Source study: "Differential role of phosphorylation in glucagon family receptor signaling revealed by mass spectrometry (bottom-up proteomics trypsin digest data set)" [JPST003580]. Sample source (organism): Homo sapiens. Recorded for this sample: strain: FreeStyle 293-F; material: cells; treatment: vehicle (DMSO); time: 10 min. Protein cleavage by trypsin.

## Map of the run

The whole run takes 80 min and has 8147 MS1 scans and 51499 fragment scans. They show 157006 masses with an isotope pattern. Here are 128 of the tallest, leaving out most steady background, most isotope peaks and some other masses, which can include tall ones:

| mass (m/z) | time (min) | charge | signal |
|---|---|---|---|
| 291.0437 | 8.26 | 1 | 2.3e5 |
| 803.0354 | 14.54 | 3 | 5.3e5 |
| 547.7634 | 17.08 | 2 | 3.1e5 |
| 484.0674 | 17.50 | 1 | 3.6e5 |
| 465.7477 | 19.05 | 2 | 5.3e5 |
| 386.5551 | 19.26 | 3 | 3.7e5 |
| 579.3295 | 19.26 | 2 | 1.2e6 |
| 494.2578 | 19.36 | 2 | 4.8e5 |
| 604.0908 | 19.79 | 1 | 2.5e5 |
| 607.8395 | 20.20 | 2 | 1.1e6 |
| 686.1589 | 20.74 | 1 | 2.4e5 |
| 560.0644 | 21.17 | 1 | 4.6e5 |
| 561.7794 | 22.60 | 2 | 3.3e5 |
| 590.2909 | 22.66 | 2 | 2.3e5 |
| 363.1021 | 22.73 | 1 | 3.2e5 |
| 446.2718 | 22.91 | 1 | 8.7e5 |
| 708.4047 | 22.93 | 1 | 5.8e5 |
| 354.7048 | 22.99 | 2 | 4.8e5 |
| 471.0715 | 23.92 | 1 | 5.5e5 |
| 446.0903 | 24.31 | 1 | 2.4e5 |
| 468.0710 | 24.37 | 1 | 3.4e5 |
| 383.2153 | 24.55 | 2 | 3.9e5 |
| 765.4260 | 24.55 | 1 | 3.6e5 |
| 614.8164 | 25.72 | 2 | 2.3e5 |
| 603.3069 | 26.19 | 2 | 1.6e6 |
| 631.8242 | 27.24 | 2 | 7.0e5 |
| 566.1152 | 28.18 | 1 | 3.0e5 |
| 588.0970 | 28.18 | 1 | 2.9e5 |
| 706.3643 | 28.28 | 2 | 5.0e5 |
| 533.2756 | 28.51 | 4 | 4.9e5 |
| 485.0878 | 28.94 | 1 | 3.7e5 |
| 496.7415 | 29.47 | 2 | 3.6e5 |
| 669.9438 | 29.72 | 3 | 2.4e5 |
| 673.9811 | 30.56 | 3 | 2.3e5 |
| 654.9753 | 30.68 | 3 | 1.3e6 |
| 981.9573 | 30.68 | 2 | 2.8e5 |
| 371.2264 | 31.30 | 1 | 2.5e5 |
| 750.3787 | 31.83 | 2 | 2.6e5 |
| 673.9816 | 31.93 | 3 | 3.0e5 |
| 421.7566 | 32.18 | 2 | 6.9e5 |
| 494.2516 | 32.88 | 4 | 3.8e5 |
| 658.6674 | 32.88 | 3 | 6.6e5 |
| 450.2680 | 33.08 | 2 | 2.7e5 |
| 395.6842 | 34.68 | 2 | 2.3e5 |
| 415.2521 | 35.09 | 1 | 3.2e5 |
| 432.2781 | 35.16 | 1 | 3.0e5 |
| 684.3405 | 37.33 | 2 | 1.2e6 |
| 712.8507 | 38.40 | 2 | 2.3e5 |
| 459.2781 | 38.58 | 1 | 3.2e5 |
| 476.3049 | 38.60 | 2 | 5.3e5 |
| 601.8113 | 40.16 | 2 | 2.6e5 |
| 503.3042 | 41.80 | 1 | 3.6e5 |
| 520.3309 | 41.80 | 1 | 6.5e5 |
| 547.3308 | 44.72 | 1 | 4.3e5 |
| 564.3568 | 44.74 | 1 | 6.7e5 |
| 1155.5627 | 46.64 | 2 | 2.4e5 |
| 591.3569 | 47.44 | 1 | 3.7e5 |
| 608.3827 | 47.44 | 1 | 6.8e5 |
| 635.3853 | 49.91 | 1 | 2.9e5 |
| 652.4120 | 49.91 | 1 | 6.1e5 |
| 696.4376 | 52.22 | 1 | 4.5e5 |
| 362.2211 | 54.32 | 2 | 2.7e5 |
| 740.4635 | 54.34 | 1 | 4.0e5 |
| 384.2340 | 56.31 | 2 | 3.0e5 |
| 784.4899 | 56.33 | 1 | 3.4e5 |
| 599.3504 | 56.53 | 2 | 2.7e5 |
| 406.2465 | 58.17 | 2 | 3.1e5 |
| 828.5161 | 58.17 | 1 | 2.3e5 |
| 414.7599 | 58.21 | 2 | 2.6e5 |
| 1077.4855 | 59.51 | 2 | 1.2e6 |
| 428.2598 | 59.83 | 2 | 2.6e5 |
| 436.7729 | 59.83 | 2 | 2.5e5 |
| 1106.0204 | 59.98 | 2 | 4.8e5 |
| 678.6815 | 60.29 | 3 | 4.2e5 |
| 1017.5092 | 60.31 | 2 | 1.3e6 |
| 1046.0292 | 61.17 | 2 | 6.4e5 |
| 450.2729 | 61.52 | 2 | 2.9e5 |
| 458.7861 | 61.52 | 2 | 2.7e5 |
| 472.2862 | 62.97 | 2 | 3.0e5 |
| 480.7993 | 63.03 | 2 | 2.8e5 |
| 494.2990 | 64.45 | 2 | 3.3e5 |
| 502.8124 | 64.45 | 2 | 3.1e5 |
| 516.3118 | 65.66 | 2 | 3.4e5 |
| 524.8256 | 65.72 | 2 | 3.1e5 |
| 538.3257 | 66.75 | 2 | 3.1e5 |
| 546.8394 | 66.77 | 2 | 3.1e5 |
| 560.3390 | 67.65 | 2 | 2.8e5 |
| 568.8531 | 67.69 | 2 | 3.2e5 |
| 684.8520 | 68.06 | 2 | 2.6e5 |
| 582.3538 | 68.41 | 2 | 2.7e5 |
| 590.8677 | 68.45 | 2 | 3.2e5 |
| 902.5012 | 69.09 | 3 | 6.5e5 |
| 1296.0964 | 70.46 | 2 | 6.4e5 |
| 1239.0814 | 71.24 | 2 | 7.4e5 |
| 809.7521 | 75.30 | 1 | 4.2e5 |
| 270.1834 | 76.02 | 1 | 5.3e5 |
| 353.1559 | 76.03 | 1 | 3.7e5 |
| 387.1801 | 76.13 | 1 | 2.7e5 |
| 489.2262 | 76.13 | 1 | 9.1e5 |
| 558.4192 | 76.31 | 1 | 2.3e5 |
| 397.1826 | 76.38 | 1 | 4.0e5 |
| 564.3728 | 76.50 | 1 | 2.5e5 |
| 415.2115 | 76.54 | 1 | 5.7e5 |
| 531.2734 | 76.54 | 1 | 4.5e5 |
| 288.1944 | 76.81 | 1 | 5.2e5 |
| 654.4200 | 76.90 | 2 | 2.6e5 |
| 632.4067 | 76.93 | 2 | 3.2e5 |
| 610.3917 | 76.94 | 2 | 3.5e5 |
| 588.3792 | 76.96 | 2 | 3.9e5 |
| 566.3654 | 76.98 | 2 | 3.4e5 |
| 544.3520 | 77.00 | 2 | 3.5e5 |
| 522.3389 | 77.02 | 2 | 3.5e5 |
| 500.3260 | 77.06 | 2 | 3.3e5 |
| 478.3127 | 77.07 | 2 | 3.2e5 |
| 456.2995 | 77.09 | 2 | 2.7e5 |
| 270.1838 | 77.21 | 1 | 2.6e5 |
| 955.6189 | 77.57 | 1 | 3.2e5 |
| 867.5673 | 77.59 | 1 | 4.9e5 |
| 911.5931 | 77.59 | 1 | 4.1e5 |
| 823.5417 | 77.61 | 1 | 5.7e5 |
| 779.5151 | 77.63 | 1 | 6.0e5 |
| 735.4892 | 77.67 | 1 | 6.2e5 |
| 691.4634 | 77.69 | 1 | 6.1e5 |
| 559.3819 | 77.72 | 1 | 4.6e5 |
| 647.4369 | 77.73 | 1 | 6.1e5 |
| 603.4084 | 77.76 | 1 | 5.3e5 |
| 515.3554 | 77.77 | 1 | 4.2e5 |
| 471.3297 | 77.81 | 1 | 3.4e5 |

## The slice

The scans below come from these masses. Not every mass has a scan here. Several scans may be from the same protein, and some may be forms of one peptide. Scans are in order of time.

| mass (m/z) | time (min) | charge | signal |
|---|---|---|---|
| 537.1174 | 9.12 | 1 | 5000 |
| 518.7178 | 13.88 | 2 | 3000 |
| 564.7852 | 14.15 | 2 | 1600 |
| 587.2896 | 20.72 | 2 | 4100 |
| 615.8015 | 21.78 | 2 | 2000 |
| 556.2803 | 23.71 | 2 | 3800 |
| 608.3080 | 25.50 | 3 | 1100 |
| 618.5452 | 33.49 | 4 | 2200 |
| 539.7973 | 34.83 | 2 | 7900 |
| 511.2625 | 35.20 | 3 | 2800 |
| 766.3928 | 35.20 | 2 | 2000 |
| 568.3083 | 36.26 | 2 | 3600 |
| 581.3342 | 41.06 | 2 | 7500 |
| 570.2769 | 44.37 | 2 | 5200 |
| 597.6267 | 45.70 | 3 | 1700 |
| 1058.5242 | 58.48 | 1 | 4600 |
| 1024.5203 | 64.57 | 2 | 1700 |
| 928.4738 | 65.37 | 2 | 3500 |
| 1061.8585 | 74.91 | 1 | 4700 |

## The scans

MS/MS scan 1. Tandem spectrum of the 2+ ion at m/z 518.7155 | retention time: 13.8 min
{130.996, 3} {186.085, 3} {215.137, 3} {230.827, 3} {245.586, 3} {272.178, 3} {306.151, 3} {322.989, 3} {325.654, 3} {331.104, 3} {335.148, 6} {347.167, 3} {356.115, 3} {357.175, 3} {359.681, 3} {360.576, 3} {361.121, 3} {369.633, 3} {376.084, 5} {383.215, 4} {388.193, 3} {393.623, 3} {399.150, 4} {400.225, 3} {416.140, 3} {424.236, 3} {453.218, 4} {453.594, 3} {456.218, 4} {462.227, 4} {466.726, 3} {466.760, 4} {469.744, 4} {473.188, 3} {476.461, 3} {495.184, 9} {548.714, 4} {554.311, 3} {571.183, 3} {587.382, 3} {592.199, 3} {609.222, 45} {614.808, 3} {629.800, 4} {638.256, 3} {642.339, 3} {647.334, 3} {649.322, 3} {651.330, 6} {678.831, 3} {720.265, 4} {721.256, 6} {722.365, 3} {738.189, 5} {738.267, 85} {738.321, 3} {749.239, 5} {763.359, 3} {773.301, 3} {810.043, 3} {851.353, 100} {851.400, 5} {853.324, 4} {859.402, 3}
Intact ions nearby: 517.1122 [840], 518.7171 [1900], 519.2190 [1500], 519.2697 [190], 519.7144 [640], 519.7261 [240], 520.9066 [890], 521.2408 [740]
Fragment annotation:
186.085  b2
335.148  y2
357.175  internal IEN
361.121  y5-NH3^2
369.633  y5^2
495.184  y3
592.199  y4-NH3
609.222  y4
720.265  y5-H2O
738.267  y5
851.353  y6
Best hit: [+57.0215]-GAIENC[+57.0215]C[+57.0215]R 0.70
Protein: Insulin-like growth factor 2 mRNA-binding protein 1 (IGF2BP1, Q9NZI8), if the peptide is right

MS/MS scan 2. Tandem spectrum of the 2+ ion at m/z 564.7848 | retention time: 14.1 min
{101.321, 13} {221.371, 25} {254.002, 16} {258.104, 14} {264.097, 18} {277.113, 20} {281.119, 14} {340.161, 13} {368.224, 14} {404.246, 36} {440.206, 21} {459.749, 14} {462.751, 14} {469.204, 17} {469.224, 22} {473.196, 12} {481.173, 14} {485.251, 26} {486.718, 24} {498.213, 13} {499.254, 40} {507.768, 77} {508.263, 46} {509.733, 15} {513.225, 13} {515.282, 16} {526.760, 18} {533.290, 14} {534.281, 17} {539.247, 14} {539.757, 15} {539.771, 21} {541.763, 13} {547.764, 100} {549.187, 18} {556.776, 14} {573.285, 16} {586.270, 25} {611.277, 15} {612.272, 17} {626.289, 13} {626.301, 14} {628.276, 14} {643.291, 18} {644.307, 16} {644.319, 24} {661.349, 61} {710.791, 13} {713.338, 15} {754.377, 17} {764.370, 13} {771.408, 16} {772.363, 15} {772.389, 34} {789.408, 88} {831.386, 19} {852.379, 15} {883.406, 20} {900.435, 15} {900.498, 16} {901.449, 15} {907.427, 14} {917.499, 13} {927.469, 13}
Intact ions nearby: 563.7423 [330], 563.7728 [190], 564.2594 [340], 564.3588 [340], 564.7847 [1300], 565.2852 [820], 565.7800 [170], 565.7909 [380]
Fragment annotation:
340.161  b3
499.254  y8-NH3^2
507.768  y8^2
515.282  y4-H2O
533.290  y4
644.319  y5-NH3
661.349  y5
772.389  y6-NH3
789.408  y6
900.435  y7-NH3
Best hit: NPQQQE[+57.0215]SLK 0.25; NPQQQESLK[+57.0215] 0.20
These differ only in where the modification sits.
Protein: BAG family molecular chaperone regulator 2 (BAG2, O95816), if the peptide is right

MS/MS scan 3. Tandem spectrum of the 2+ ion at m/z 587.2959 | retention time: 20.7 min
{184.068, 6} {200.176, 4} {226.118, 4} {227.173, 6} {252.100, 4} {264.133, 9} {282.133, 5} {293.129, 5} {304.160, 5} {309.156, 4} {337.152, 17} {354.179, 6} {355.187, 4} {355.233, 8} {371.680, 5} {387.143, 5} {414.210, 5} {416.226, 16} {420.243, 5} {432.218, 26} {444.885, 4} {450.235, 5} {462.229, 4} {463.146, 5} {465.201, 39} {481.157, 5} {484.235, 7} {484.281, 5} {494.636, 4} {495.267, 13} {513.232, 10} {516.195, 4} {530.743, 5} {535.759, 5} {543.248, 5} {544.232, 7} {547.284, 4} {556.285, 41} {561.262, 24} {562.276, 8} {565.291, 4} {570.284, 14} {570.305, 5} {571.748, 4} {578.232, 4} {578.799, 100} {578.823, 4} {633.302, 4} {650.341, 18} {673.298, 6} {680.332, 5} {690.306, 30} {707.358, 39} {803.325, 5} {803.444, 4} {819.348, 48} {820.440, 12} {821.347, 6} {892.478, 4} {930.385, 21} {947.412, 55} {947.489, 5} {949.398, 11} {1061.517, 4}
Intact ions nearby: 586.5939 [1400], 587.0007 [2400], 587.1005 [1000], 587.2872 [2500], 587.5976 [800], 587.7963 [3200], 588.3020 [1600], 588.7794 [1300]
Fragment annotation:
227.173  b2
304.160  y2
355.233  b3
414.210  y3-H2O
432.218  y3
465.201  y7-H2O^2
484.281  b4
516.195  internal QEEE
530.743  y8^2
543.248  y4-H2O
544.232  y4-NH3
561.262  y4
690.306  y5
819.348  y6
930.385  y7-NH3
947.412  y7
Best hit: LLQEEEQER 0.90
Protein: Insulin receptor substrate 4 (IRS4, O14654)

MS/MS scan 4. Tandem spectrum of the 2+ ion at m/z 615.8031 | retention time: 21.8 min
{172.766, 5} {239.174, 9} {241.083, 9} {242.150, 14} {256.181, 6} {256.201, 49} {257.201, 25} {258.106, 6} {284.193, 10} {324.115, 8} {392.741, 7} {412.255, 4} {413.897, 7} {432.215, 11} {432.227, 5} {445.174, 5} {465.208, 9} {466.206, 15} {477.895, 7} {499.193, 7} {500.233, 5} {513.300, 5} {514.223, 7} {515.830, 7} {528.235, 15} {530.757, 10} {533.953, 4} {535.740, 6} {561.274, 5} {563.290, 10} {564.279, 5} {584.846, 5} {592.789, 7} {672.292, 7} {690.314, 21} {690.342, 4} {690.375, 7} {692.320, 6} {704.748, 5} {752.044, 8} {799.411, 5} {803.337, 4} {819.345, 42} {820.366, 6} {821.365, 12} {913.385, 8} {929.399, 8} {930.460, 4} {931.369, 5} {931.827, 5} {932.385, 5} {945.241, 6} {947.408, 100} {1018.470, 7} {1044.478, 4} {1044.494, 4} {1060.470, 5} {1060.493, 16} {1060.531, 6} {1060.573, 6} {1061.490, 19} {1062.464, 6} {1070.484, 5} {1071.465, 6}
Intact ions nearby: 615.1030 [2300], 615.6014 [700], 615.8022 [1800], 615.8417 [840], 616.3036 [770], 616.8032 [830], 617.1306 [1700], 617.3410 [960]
Relative to scan 3, this peptide measures about 57.01 Da heavier. The peaks in common include scan 3's y3, y4, y5, y6 and y7. Shifted by that mass: that scan's b2 to 284.193, b3 to 412.255.
Fragment annotation:
242.150  internal LQ
256.201  a2
284.193  b2
412.255  b3
432.215  y3
465.208  y7-H2O^2
500.233  internal LQEE
530.757  y8^2
561.274  y4
672.292  y5-H2O
690.314  y5
819.345  y6
929.399  y7-H2O
947.408  y7
1060.493  y8
1061.490  y8 isotope
Best hit: [+57.0215]-LLQEEEQER 0.80
Protein: Insulin receptor substrate 4 (IRS4, O14654), if the peptide is right

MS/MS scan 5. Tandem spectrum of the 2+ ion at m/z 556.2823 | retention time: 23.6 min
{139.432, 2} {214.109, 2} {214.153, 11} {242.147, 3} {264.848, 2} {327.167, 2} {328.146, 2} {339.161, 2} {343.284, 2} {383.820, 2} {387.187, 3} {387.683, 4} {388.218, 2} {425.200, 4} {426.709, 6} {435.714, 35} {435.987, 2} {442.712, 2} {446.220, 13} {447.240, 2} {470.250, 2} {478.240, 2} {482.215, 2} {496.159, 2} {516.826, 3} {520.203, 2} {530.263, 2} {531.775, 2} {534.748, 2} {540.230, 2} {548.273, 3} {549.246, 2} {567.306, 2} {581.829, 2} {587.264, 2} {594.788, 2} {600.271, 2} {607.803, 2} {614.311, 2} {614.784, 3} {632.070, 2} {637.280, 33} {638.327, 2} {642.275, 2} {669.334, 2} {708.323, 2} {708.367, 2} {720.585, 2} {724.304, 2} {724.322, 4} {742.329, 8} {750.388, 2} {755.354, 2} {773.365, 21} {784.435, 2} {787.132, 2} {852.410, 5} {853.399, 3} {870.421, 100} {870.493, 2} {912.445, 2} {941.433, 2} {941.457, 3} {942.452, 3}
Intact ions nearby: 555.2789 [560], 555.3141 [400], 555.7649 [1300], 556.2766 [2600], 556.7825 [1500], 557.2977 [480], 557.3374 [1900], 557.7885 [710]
Fragment annotation:
214.153  a2
242.147  b2
387.187  y7^2
425.200  internal PPET
426.709  y8-H2O^2
435.714  y8^2
446.220  y4
540.230  internal PETPD
637.280  internal PPETPD
755.354  y7-H2O
773.365  y7
852.410  y8-H2O
853.399  y8-NH3
870.421  y8
941.457  y9
942.452  y9 isotope
Best hit: [+57.0215]-IAPPETPDSK 0.40
Protein: Insulin-like growth factor 2 mRNA-binding protein 1 (IGF2BP1, Q9NZI8), if the peptide is right

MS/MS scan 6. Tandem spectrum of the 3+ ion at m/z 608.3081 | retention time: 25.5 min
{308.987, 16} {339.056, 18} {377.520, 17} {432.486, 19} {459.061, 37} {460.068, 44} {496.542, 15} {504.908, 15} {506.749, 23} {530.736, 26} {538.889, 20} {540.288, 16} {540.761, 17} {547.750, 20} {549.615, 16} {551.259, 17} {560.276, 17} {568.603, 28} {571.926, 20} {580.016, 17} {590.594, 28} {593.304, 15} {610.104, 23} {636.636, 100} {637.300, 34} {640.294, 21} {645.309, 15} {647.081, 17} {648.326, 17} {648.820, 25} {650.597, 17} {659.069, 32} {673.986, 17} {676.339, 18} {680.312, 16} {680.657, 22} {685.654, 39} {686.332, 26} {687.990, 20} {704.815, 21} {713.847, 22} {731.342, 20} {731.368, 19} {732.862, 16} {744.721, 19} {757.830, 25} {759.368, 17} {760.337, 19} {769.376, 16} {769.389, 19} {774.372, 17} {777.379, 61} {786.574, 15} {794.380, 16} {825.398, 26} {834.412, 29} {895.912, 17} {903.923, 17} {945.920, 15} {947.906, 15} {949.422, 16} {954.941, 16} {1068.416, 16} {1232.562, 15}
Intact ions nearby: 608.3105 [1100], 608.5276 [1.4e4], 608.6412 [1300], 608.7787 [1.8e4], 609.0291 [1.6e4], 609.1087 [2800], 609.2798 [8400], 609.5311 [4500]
Fragment annotation:
648.326  y10^2
777.379  y12^2
825.398  y13-NH3^2
Best hit: [+57.0215]-VLEENQEHYHIVQK 0.35; FLYSELMKYNSQTAK 0.05
Another sequence also explains some of the peaks.
Protein: Nuclear pore complex protein Nup107 (NUP107, P57740), if the peptide is right

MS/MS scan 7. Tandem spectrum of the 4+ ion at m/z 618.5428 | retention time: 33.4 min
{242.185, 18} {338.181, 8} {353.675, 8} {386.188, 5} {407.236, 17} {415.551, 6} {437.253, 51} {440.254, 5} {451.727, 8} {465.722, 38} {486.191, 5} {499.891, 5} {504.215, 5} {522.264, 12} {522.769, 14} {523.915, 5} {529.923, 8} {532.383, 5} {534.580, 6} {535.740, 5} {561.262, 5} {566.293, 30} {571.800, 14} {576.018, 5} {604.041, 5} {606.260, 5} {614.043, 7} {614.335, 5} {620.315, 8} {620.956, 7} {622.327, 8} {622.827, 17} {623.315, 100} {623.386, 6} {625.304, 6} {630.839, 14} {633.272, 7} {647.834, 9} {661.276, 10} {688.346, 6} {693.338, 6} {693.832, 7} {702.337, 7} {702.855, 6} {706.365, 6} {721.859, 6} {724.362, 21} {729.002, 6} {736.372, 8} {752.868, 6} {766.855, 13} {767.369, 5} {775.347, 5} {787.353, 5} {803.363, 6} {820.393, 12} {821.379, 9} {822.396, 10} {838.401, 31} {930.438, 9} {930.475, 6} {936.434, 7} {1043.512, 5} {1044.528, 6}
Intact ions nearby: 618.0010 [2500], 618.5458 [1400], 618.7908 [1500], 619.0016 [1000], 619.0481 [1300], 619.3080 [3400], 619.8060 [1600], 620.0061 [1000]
Fragment annotation:
242.185  a2
338.181  y2
353.675  y6-H2O^2
407.236  b3
437.253  y3
465.722  b8^2
522.264  b9^2
522.769  b9^2 isotope
566.293  y4
571.800  b10^2
606.260  y10-NH3^2
614.043  p-H2O^4
622.327  b11^2
623.315  y5
693.338  b12-H2O^2
702.337  b12^2
706.365  y6-H2O
724.362  y6
736.372  b6
766.855  b13^2
820.393  y7-H2O
821.379  y7-NH3
838.401  y7
930.438  b8
1043.512  b9
Best hit: [+57.0215]-VLHEAEGHIVTC[+57.0215]ETNTGEVYR 0.60; VLH[+57.0215]EAEGHIVTC[+57.0215]ETNTGEVYR 0.10
These differ only in where the modification sits.
Protein: Small nuclear ribonucleoprotein Sm D3 (SNRPD3, P62318), if the peptide is right

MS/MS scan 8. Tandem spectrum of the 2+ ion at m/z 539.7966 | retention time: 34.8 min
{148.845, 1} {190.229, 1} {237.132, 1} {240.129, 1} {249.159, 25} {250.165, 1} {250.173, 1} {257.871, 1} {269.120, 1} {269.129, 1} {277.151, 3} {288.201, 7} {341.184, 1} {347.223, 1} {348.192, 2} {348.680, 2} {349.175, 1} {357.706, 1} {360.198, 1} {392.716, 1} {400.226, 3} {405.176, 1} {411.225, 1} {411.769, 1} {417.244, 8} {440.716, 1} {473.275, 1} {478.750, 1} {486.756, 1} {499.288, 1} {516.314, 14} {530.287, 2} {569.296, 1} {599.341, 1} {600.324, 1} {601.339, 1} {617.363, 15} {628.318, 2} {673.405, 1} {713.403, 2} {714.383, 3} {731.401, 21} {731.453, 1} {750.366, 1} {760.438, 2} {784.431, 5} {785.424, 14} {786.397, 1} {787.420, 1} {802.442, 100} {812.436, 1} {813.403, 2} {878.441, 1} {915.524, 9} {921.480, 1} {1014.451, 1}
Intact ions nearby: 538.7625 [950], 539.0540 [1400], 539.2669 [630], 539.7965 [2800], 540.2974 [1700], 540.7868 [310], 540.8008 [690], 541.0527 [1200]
Fragment annotation:
249.159  a2
277.151  b2
288.201  y2
348.192  b3
392.716  y7-H2O^2
417.244  y3
499.288  y4-NH3
516.314  y4
599.341  y5-H2O
600.324  y5-NH3
617.363  y5
713.403  y6-H2O
714.383  y6-NH3
731.401  y6
784.431  y7-H2O
785.424  y7-NH3
802.442  y7
915.524  y8
Best hit: YIANTVELR 0.99
Protein: Dolichyl-diphosphooligosaccharide--protein glycosyltransferase subunit 2 (RPN2, P04844)

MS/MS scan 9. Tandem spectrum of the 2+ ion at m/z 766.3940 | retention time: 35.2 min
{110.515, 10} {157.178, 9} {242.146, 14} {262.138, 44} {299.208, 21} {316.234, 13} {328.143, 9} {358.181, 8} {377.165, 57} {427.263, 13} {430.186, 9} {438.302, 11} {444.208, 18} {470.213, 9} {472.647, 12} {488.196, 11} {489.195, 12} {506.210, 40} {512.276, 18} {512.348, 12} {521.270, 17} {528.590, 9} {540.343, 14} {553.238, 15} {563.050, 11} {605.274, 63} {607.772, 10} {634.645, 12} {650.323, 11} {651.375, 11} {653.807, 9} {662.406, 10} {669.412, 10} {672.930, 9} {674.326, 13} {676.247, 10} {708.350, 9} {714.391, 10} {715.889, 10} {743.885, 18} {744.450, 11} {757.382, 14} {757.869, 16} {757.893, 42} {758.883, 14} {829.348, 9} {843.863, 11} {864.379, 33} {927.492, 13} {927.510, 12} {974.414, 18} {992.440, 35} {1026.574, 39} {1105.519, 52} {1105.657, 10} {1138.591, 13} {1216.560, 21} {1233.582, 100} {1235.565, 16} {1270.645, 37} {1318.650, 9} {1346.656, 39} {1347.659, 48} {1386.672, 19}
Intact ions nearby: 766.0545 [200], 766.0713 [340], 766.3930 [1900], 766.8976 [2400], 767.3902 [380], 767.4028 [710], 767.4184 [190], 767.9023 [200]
Fragment annotation:
262.138  y2
299.208  b2
377.165  y3
427.263  b3
488.196  y4-H2O
506.210  y4
540.343  b4
605.274  y5
651.375  b5-NH3
757.382  p-H2O^2
757.869  p-NH3^2
864.379  y7
927.510  b7
974.414  y8-H2O
992.440  y8
1026.574  b8
1105.519  y9
1138.591  b9-NH3
1216.560  y10-NH3
1233.582  y10
1270.645  b10
1346.656  y11
1347.659  y11 isotope
Best hit: [+57.0215]-KLQIQC[+57.0215]VVEDDK 0.75; K[+57.0215]LQIQC[+57.0215]VVEDDK 0.10
These differ only in where the modification sits.
Protein: Elongation factor 1-delta (EEF1D, P29692) (or a close relative)

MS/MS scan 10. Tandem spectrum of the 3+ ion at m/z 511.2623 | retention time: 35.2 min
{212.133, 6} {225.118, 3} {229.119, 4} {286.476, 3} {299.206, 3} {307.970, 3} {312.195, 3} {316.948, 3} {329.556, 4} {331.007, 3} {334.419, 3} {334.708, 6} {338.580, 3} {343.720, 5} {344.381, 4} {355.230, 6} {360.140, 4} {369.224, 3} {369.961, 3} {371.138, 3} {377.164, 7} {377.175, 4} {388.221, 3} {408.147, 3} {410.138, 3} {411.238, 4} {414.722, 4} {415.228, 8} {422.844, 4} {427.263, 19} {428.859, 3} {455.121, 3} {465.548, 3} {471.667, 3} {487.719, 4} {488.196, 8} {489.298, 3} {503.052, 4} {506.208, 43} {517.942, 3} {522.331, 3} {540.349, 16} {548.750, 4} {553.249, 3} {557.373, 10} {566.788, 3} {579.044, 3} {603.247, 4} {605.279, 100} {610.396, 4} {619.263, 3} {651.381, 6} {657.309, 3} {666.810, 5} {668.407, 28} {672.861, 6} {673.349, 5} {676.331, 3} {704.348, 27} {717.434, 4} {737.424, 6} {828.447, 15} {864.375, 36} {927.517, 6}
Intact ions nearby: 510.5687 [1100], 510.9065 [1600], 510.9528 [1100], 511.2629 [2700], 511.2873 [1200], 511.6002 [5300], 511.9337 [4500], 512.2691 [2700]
Fragment annotation:
229.119  internal VE
299.206  b2
334.708  b5^2
355.230  internal LQI
360.140  y3-NH3
377.164  y3
414.722  b6^2
427.263  b3
487.719  y8-H2O^2
488.196  y4-H2O
506.208  y4
522.331  b4-H2O
540.349  b4
605.279  y5
651.381  b5-NH3
668.407  b5
704.348  y6
828.447  b6
864.375  y7
927.517  b7
Best hit: [+57.0215]-KLQIQC[+57.0215]VVEDDK 0.60
Protein: Elongation factor 1-delta (EEF1D, P29692) (or a close relative), if the peptide is right

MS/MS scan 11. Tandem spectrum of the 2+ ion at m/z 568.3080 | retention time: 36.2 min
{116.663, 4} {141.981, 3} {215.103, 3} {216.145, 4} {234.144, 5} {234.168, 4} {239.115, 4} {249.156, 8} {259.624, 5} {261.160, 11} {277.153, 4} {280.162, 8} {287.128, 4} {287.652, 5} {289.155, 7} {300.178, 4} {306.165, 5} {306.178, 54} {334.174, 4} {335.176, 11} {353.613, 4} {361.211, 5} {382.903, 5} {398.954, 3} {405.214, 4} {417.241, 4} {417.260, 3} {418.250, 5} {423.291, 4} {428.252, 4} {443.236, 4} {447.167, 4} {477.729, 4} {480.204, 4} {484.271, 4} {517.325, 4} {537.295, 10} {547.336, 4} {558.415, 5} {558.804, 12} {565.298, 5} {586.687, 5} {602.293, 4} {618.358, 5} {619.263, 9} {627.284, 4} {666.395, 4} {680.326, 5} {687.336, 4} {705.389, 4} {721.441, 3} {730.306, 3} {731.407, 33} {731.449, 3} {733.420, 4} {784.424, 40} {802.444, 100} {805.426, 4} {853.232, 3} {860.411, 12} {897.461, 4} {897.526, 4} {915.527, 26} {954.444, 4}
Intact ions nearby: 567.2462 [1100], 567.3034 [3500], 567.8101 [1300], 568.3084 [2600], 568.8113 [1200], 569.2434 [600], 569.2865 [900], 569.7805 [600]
Against scan 8, this peptide measures about 57.02 Da heavier. Shared peaks include that scan's y3, y6, y7 and y8. Shifted by that mass: scan 8's b2 to 334.174, b3 to 405.214.
Fragment annotation:
300.178  y5-H2O^2
306.178  a2
334.174  b2
405.214  b3
417.241  y3
602.293  b5-H2O
731.407  y6
784.424  y7-H2O
802.444  y7
897.526  y8-H2O
915.527  y8
Best hit: [+57.0215]-YIANTVELR 0.85
Protein: Dolichyl-diphosphooligosaccharide--protein glycosyltransferase subunit 2 (RPN2, P04844)

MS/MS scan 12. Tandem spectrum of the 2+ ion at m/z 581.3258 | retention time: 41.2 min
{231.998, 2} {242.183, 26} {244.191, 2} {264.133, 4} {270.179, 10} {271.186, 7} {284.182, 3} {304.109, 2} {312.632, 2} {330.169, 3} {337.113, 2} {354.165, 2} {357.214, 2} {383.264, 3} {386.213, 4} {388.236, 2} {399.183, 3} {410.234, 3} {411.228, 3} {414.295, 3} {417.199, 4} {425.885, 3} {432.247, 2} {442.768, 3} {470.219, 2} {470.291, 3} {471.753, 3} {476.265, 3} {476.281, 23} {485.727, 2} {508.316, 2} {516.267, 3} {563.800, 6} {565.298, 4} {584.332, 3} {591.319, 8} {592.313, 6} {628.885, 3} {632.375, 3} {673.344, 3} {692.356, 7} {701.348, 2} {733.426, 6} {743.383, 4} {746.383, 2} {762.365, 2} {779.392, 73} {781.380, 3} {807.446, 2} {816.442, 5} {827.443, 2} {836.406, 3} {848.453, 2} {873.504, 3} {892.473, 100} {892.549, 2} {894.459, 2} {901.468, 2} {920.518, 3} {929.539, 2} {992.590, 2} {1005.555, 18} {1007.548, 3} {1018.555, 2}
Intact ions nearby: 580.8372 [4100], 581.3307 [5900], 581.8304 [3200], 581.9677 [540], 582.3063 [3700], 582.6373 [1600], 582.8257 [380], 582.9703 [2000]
Fragment annotation:
242.183  a2
270.179  b2
383.264  b3
417.199  internal ISTD
470.291  b4
476.281  y4
692.356  y6
762.365  y7-NH3
779.392  y7
892.473  y8
1005.555  y9
Best hit: [+57.0215]-VLISTDLTSR 0.85
Protein: Probable ATP-dependent RNA helicase DDX20 (DDX20, Q9UHI6)

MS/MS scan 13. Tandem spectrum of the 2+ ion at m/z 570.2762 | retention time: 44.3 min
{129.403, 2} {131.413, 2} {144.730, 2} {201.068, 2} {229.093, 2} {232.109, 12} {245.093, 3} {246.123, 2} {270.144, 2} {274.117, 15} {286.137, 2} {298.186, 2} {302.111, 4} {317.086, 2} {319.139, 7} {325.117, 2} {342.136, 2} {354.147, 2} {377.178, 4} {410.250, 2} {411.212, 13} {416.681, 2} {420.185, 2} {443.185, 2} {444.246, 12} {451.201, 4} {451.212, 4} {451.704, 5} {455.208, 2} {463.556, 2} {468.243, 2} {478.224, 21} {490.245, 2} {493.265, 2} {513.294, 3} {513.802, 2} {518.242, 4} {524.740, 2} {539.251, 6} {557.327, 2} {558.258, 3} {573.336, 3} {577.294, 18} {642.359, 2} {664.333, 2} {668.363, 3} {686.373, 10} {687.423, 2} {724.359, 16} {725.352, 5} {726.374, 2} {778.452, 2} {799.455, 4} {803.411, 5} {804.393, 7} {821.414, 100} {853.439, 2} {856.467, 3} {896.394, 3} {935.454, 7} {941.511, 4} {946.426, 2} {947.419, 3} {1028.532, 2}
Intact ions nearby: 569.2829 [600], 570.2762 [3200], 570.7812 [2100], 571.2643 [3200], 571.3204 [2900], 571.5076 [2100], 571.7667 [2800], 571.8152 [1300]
Fragment annotation:
302.111  b2-NH3
319.139  b2
377.178  y3
411.212  y7^2
478.224  y4
577.294  y5
724.359  y6
803.411  y7-H2O
804.393  y7-NH3
821.414  y7
935.454  y8
947.419  b8-H2O
Best hit: [+57.0215]-FNPFVTSDR 0.80
Protein: Large ribosomal subunit protein uL24 (RPL26, P61254) (or a close relative), if the peptide is right

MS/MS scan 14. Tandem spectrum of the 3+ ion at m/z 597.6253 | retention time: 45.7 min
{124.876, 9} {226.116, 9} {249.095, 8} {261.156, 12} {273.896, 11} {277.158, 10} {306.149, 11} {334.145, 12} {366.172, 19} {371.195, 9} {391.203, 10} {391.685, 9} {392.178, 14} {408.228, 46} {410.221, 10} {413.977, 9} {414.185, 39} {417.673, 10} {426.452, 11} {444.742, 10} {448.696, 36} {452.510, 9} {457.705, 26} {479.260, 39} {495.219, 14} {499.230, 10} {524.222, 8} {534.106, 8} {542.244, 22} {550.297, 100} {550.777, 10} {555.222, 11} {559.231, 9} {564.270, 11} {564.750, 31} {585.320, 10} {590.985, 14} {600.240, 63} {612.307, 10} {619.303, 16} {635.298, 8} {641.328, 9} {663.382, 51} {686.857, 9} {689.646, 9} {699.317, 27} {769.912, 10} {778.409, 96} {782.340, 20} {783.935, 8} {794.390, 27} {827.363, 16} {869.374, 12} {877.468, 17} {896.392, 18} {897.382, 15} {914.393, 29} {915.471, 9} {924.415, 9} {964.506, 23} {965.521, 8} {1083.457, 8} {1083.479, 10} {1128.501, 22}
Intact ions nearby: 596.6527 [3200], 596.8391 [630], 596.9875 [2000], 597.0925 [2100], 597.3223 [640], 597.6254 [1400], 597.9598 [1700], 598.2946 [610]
Fragment annotation:
261.156  y2
306.149  a2
334.145  b2
371.195  internal DIAA
391.203  y3-NH3
408.228  y3
414.185  b6^2
448.696  b7-H2O^2
457.705  b7^2
479.260  y4
495.219  internal EEHV
550.297  y5
564.750  b9^2
600.240  b4
663.382  y6
699.317  b5
778.409  y7
827.363  b6
877.468  y8
896.392  b7-H2O
897.382  b7-NH3
914.393  b7
964.506  y9
1128.501  b9
Best hit: [+57.0215]-FEEHVQSVDIAAFNK 0.55; FE[+57.0215]EHVQSVDIAAFNK 0.05; FEEH[+57.0215]VQSVDIAAFNK 0.05
These differ only in where the modification sits.
Protein: Elongation factor 1-delta (EEF1D, P29692), if the peptide is right

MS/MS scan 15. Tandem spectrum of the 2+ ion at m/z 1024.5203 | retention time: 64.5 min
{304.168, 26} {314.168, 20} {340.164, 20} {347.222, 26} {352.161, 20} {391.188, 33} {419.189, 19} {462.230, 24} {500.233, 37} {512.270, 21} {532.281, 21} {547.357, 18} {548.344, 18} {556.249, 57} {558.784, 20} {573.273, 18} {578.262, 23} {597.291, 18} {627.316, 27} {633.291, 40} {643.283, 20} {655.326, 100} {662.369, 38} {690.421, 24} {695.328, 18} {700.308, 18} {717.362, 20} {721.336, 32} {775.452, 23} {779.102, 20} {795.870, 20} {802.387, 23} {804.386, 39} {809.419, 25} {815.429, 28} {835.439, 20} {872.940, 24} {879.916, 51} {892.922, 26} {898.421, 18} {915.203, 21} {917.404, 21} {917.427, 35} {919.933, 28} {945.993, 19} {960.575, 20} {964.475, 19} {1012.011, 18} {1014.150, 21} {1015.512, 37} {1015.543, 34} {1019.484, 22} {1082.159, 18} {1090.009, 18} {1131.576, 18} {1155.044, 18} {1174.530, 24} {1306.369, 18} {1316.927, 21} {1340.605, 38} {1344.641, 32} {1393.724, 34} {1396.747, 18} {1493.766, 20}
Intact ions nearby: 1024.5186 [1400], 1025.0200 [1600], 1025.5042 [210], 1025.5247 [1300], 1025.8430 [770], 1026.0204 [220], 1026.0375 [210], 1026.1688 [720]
Fragment annotation:
304.168  b2
352.161  internal VDH
419.189  b3
556.249  b4
655.326  b5
662.369  y6
775.452  y7
802.387  b6
815.429  y14^2
872.940  y15^2
892.922  b15-H2O^2
917.404  b7
1015.512  p-H2O^2
1174.530  b9
1393.724  y12
Best hit: [+57.0215]-FVDHVFDEQVIDSLTVK 0.70
Protein: Dolichyl-diphosphooligosaccharide--protein glycosyltransferase subunit 1 (RPN1, P04843), if the peptide is right

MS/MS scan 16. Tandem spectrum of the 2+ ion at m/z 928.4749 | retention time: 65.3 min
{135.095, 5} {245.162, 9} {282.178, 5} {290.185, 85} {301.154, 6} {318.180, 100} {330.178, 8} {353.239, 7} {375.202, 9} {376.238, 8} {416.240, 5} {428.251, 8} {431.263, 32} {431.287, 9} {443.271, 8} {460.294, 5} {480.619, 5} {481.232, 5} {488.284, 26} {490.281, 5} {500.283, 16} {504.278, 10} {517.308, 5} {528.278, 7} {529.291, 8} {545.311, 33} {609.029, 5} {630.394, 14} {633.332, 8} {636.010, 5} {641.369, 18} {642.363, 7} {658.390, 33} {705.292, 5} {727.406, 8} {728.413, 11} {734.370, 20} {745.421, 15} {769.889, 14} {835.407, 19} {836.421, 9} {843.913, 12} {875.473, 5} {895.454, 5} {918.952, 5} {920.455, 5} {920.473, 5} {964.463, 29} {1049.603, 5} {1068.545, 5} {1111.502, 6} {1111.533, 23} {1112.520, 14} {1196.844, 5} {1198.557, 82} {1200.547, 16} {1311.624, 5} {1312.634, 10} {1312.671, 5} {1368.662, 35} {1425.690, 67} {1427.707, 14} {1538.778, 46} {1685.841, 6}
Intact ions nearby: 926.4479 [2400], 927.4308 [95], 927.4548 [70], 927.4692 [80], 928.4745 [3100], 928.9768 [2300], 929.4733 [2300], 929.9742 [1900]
Fragment annotation:
290.185  a2
318.180  b2
375.202  internal FIGG
431.263  b3
460.294  a4
488.284  b4
504.278  y4
545.311  b5
630.394  a6
633.332  y5
658.390  b6
727.406  b7-H2O
734.370  y6
745.421  b7
769.889  y14^2
835.407  y7
964.463  y8
1111.533  y9
1198.557  y10
1311.624  y11
1368.662  y12
1425.690  y13
1538.778  y14
1685.841  y15
Best hit: [+57.0215]-LFIGGLSFETTEESLR 0.85
Protein: Heterogeneous nuclear ribonucleoproteins A2/B1 (HNRNPA2B1, P22626)

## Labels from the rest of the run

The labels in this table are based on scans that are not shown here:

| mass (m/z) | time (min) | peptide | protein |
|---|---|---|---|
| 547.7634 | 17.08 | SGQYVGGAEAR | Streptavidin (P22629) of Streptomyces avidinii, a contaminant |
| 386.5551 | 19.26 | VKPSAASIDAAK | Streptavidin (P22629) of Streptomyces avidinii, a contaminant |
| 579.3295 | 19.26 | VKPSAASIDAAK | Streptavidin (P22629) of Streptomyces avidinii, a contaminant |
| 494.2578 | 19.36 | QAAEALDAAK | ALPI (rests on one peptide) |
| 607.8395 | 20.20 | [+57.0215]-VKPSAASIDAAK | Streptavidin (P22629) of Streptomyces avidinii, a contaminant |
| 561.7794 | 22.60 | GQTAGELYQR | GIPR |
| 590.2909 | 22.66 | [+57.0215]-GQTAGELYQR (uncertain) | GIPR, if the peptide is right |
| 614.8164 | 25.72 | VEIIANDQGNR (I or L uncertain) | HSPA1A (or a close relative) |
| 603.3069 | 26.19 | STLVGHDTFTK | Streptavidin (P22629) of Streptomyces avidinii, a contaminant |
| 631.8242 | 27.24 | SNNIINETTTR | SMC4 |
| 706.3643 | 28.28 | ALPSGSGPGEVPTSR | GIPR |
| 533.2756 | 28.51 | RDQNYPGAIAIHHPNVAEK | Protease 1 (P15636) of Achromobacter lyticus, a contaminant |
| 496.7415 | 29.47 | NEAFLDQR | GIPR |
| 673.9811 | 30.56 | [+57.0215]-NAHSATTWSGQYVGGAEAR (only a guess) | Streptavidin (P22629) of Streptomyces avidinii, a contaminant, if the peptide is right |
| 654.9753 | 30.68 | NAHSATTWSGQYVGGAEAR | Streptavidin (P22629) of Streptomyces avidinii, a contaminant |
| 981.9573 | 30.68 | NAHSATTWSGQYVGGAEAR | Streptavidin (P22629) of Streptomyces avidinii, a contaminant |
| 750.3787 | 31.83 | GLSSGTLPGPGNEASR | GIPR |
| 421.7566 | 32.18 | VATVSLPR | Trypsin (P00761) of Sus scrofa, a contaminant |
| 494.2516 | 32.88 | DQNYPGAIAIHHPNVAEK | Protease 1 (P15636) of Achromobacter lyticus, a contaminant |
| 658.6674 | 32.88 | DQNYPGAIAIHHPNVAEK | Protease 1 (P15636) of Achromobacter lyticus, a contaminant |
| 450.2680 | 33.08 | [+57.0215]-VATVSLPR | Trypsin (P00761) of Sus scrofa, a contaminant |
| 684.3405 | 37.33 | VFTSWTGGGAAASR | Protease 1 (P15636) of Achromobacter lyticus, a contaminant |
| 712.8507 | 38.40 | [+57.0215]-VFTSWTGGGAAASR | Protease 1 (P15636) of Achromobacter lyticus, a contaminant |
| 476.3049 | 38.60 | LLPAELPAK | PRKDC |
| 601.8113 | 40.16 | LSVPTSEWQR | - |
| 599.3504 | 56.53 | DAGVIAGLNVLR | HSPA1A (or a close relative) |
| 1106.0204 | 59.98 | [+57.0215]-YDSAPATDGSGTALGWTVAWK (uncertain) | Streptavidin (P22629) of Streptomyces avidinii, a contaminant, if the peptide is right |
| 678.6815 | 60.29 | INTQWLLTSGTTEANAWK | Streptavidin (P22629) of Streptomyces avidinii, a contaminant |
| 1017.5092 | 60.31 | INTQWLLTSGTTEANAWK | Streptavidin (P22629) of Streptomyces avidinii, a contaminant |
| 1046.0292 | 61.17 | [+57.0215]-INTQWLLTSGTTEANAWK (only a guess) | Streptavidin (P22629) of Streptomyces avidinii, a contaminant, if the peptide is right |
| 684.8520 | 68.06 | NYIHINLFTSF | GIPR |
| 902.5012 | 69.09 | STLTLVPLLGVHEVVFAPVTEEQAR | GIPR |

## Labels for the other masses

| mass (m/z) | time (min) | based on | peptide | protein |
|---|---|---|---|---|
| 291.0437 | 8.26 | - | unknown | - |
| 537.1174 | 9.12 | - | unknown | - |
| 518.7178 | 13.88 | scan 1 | [+57.0215]-GAIENC[+57.0215]C[+57.0215]R (uncertain) | IGF2BP1, if the peptide is right |
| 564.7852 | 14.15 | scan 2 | NPQQQE[+57.0215]SLK (only a guess) | BAG2, if the peptide is right |
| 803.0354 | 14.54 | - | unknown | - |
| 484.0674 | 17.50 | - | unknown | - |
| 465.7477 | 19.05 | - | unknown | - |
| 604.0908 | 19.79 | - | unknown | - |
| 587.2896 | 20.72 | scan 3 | LLQEEEQER | IRS4 |
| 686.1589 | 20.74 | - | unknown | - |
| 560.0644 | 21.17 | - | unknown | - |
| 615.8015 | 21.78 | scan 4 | [+57.0215]-LLQEEEQER (uncertain) | IRS4, if the peptide is right |
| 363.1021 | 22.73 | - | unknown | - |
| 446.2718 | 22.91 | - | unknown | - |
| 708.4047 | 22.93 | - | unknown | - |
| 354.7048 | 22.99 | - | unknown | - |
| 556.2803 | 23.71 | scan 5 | [+57.0215]-IAPPETPDSK (only a guess) | IGF2BP1, if the peptide is right |
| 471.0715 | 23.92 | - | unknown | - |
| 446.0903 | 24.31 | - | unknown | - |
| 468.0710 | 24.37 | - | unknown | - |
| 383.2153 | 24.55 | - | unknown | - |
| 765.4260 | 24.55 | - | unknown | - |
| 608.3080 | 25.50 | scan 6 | [+57.0215]-VLEENQEHYHIVQK (only a guess) | NUP107, if the peptide is right |
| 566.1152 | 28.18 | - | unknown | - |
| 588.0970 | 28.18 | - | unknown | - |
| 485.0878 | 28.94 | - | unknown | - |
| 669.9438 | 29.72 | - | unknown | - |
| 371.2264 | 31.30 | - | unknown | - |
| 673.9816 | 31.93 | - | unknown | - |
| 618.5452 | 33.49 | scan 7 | [+57.0215]-VLHEAEGHIVTC[+57.0215]ETNTGEVYR (uncertain) | SNRPD3, if the peptide is right |
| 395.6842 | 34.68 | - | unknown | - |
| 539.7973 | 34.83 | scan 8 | YIANTVELR | RPN2 |
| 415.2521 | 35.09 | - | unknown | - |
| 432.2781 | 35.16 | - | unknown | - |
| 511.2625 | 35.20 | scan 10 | [+57.0215]-KLQIQC[+57.0215]VVEDDK (uncertain) | EEF1D (or a close relative), if the peptide is right |
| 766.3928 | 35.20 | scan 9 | [+57.0215]-KLQIQC[+57.0215]VVEDDK (site uncertain) | EEF1D (or a close relative) |
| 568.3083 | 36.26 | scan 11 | [+57.0215]-YIANTVELR | RPN2 |
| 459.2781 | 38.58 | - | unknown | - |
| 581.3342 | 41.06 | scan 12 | [+57.0215]-VLISTDLTSR | DDX20 |
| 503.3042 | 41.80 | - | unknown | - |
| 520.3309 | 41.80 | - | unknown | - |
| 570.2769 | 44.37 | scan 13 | [+57.0215]-FNPFVTSDR (uncertain) | RPL26 (or a close relative), if the peptide is right |
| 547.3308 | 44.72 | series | likely a PEG-type polymer or detergent, one of a series 44.026 Da apart in neutral mass | - |
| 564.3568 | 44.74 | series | likely a PEG-type polymer or detergent, one of a series 44.026 Da apart in neutral mass | - |
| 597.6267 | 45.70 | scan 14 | [+57.0215]-FEEHVQSVDIAAFNK (uncertain) | EEF1D, if the peptide is right |
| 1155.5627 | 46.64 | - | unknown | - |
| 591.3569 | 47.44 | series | likely a PEG-type polymer or detergent, one of a series 44.026 Da apart in neutral mass | - |
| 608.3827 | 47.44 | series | likely a PEG-type polymer or detergent, one of a series 44.026 Da apart in neutral mass | - |
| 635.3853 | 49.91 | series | likely a PEG-type polymer or detergent, one of a series 44.026 Da apart in neutral mass | - |
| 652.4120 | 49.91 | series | likely a PEG-type polymer or detergent, one of a series 44.026 Da apart in neutral mass | - |
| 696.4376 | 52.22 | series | likely a PEG-type polymer or detergent, one of a series 44.026 Da apart in neutral mass | - |
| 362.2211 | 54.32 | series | likely a PEG-type polymer or detergent, one of a series 44.026 Da apart in neutral mass | - |
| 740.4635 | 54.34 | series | likely a PEG-type polymer or detergent, one of a series 44.026 Da apart in neutral mass | - |
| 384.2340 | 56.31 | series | likely a PEG-type polymer or detergent, one of a series 44.026 Da apart in neutral mass | - |
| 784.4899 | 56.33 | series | likely a PEG-type polymer or detergent, one of a series 44.026 Da apart in neutral mass | - |
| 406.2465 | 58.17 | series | likely a PEG-type polymer or detergent, one of a series 44.026 Da apart in neutral mass | - |
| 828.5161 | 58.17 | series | likely a PEG-type polymer or detergent, one of a series 44.026 Da apart in neutral mass | - |
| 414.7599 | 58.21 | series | likely a PEG-type polymer or detergent, one of a series 44.026 Da apart in neutral mass | - |
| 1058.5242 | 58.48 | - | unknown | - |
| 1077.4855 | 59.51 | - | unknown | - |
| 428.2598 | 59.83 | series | likely a PEG-type polymer or detergent, one of a series 44.026 Da apart in neutral mass | - |
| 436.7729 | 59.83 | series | likely a PEG-type polymer or detergent, one of a series 44.026 Da apart in neutral mass | - |
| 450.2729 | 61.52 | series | likely a PEG-type polymer or detergent, one of a series 44.026 Da apart in neutral mass | - |
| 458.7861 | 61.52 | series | likely a PEG-type polymer or detergent, one of a series 44.026 Da apart in neutral mass | - |
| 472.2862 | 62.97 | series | likely a PEG-type polymer or detergent, one of a series 44.026 Da apart in neutral mass | - |
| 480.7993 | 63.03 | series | likely a PEG-type polymer or detergent, one of a series 44.026 Da apart in neutral mass | - |
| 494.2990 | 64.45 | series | likely a PEG-type polymer or detergent, one of a series 44.026 Da apart in neutral mass | - |
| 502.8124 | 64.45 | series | likely a PEG-type polymer or detergent, one of a series 44.026 Da apart in neutral mass | - |
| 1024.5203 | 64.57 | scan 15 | [+57.0215]-FVDHVFDEQVIDSLTVK (uncertain) | RPN1, if the peptide is right |
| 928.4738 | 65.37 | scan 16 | [+57.0215]-LFIGGLSFETTEESLR | HNRNPA2B1 |
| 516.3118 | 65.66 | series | likely a PEG-type polymer or detergent, one of a series 44.026 Da apart in neutral mass | - |
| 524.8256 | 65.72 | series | likely a PEG-type polymer or detergent, one of a series 44.026 Da apart in neutral mass | - |
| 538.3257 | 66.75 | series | likely a PEG-type polymer or detergent, one of a series 44.026 Da apart in neutral mass | - |
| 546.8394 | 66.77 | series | likely a PEG-type polymer or detergent, one of a series 44.026 Da apart in neutral mass | - |
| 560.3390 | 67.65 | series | likely a PEG-type polymer or detergent, one of a series 44.026 Da apart in neutral mass | - |
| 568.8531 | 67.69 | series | likely a PEG-type polymer or detergent, one of a series 44.026 Da apart in neutral mass | - |
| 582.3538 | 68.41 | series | likely a PEG-type polymer or detergent, one of a series 44.026 Da apart in neutral mass | - |
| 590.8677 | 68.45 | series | likely a PEG-type polymer or detergent, one of a series 44.026 Da apart in neutral mass | - |
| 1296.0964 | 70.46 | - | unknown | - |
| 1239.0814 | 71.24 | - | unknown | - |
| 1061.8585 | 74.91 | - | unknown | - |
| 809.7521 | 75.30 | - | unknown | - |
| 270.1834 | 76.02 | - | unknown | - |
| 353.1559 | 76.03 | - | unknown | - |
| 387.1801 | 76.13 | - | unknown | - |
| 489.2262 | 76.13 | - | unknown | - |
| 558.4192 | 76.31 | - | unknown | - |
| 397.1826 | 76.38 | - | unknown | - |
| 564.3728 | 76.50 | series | likely a PEG-type polymer or detergent, one of a series 44.026 Da apart in neutral mass | - |
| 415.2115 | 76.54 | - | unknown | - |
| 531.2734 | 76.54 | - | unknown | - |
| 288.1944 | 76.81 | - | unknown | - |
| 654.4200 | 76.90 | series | likely a PEG-type polymer or detergent, one of a series 44.026 Da apart in neutral mass | - |
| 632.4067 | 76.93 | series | likely a PEG-type polymer or detergent, one of a series 44.026 Da apart in neutral mass | - |
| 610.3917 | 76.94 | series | likely a PEG-type polymer or detergent, one of a series 44.026 Da apart in neutral mass | - |
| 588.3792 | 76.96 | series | likely a PEG-type polymer or detergent, one of a series 44.026 Da apart in neutral mass | - |
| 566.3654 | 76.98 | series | likely a PEG-type polymer or detergent, one of a series 44.026 Da apart in neutral mass | - |
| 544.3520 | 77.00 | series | likely a PEG-type polymer or detergent, one of a series 44.026 Da apart in neutral mass | - |
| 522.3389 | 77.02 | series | likely a PEG-type polymer or detergent, one of a series 44.026 Da apart in neutral mass | - |
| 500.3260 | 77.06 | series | likely a PEG-type polymer or detergent, one of a series 44.026 Da apart in neutral mass | - |
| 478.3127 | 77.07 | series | likely a PEG-type polymer or detergent, one of a series 44.026 Da apart in neutral mass | - |
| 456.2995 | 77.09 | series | likely a PEG-type polymer or detergent, one of a series 44.026 Da apart in neutral mass | - |
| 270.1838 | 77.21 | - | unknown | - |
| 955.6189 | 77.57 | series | likely a PEG-type polymer or detergent, one of a series 44.026 Da apart in neutral mass | - |
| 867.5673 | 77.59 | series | likely a PEG-type polymer or detergent, one of a series 44.026 Da apart in neutral mass | - |
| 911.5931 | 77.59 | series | likely a PEG-type polymer or detergent, one of a series 44.026 Da apart in neutral mass | - |
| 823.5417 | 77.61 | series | likely a PEG-type polymer or detergent, one of a series 44.026 Da apart in neutral mass | - |
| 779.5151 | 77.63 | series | likely a PEG-type polymer or detergent, one of a series 44.026 Da apart in neutral mass | - |
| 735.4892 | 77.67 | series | likely a PEG-type polymer or detergent, one of a series 44.026 Da apart in neutral mass | - |
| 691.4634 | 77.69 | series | likely a PEG-type polymer or detergent, one of a series 44.026 Da apart in neutral mass | - |
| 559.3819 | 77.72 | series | likely a PEG-type polymer or detergent, one of a series 44.026 Da apart in neutral mass | - |
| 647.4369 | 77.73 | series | likely a PEG-type polymer or detergent, one of a series 44.026 Da apart in neutral mass | - |
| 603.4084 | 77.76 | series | likely a PEG-type polymer or detergent, one of a series 44.026 Da apart in neutral mass | - |
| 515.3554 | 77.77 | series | likely a PEG-type polymer or detergent, one of a series 44.026 Da apart in neutral mass | - |
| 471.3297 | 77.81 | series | likely a PEG-type polymer or detergent, one of a series 44.026 Da apart in neutral mass | - |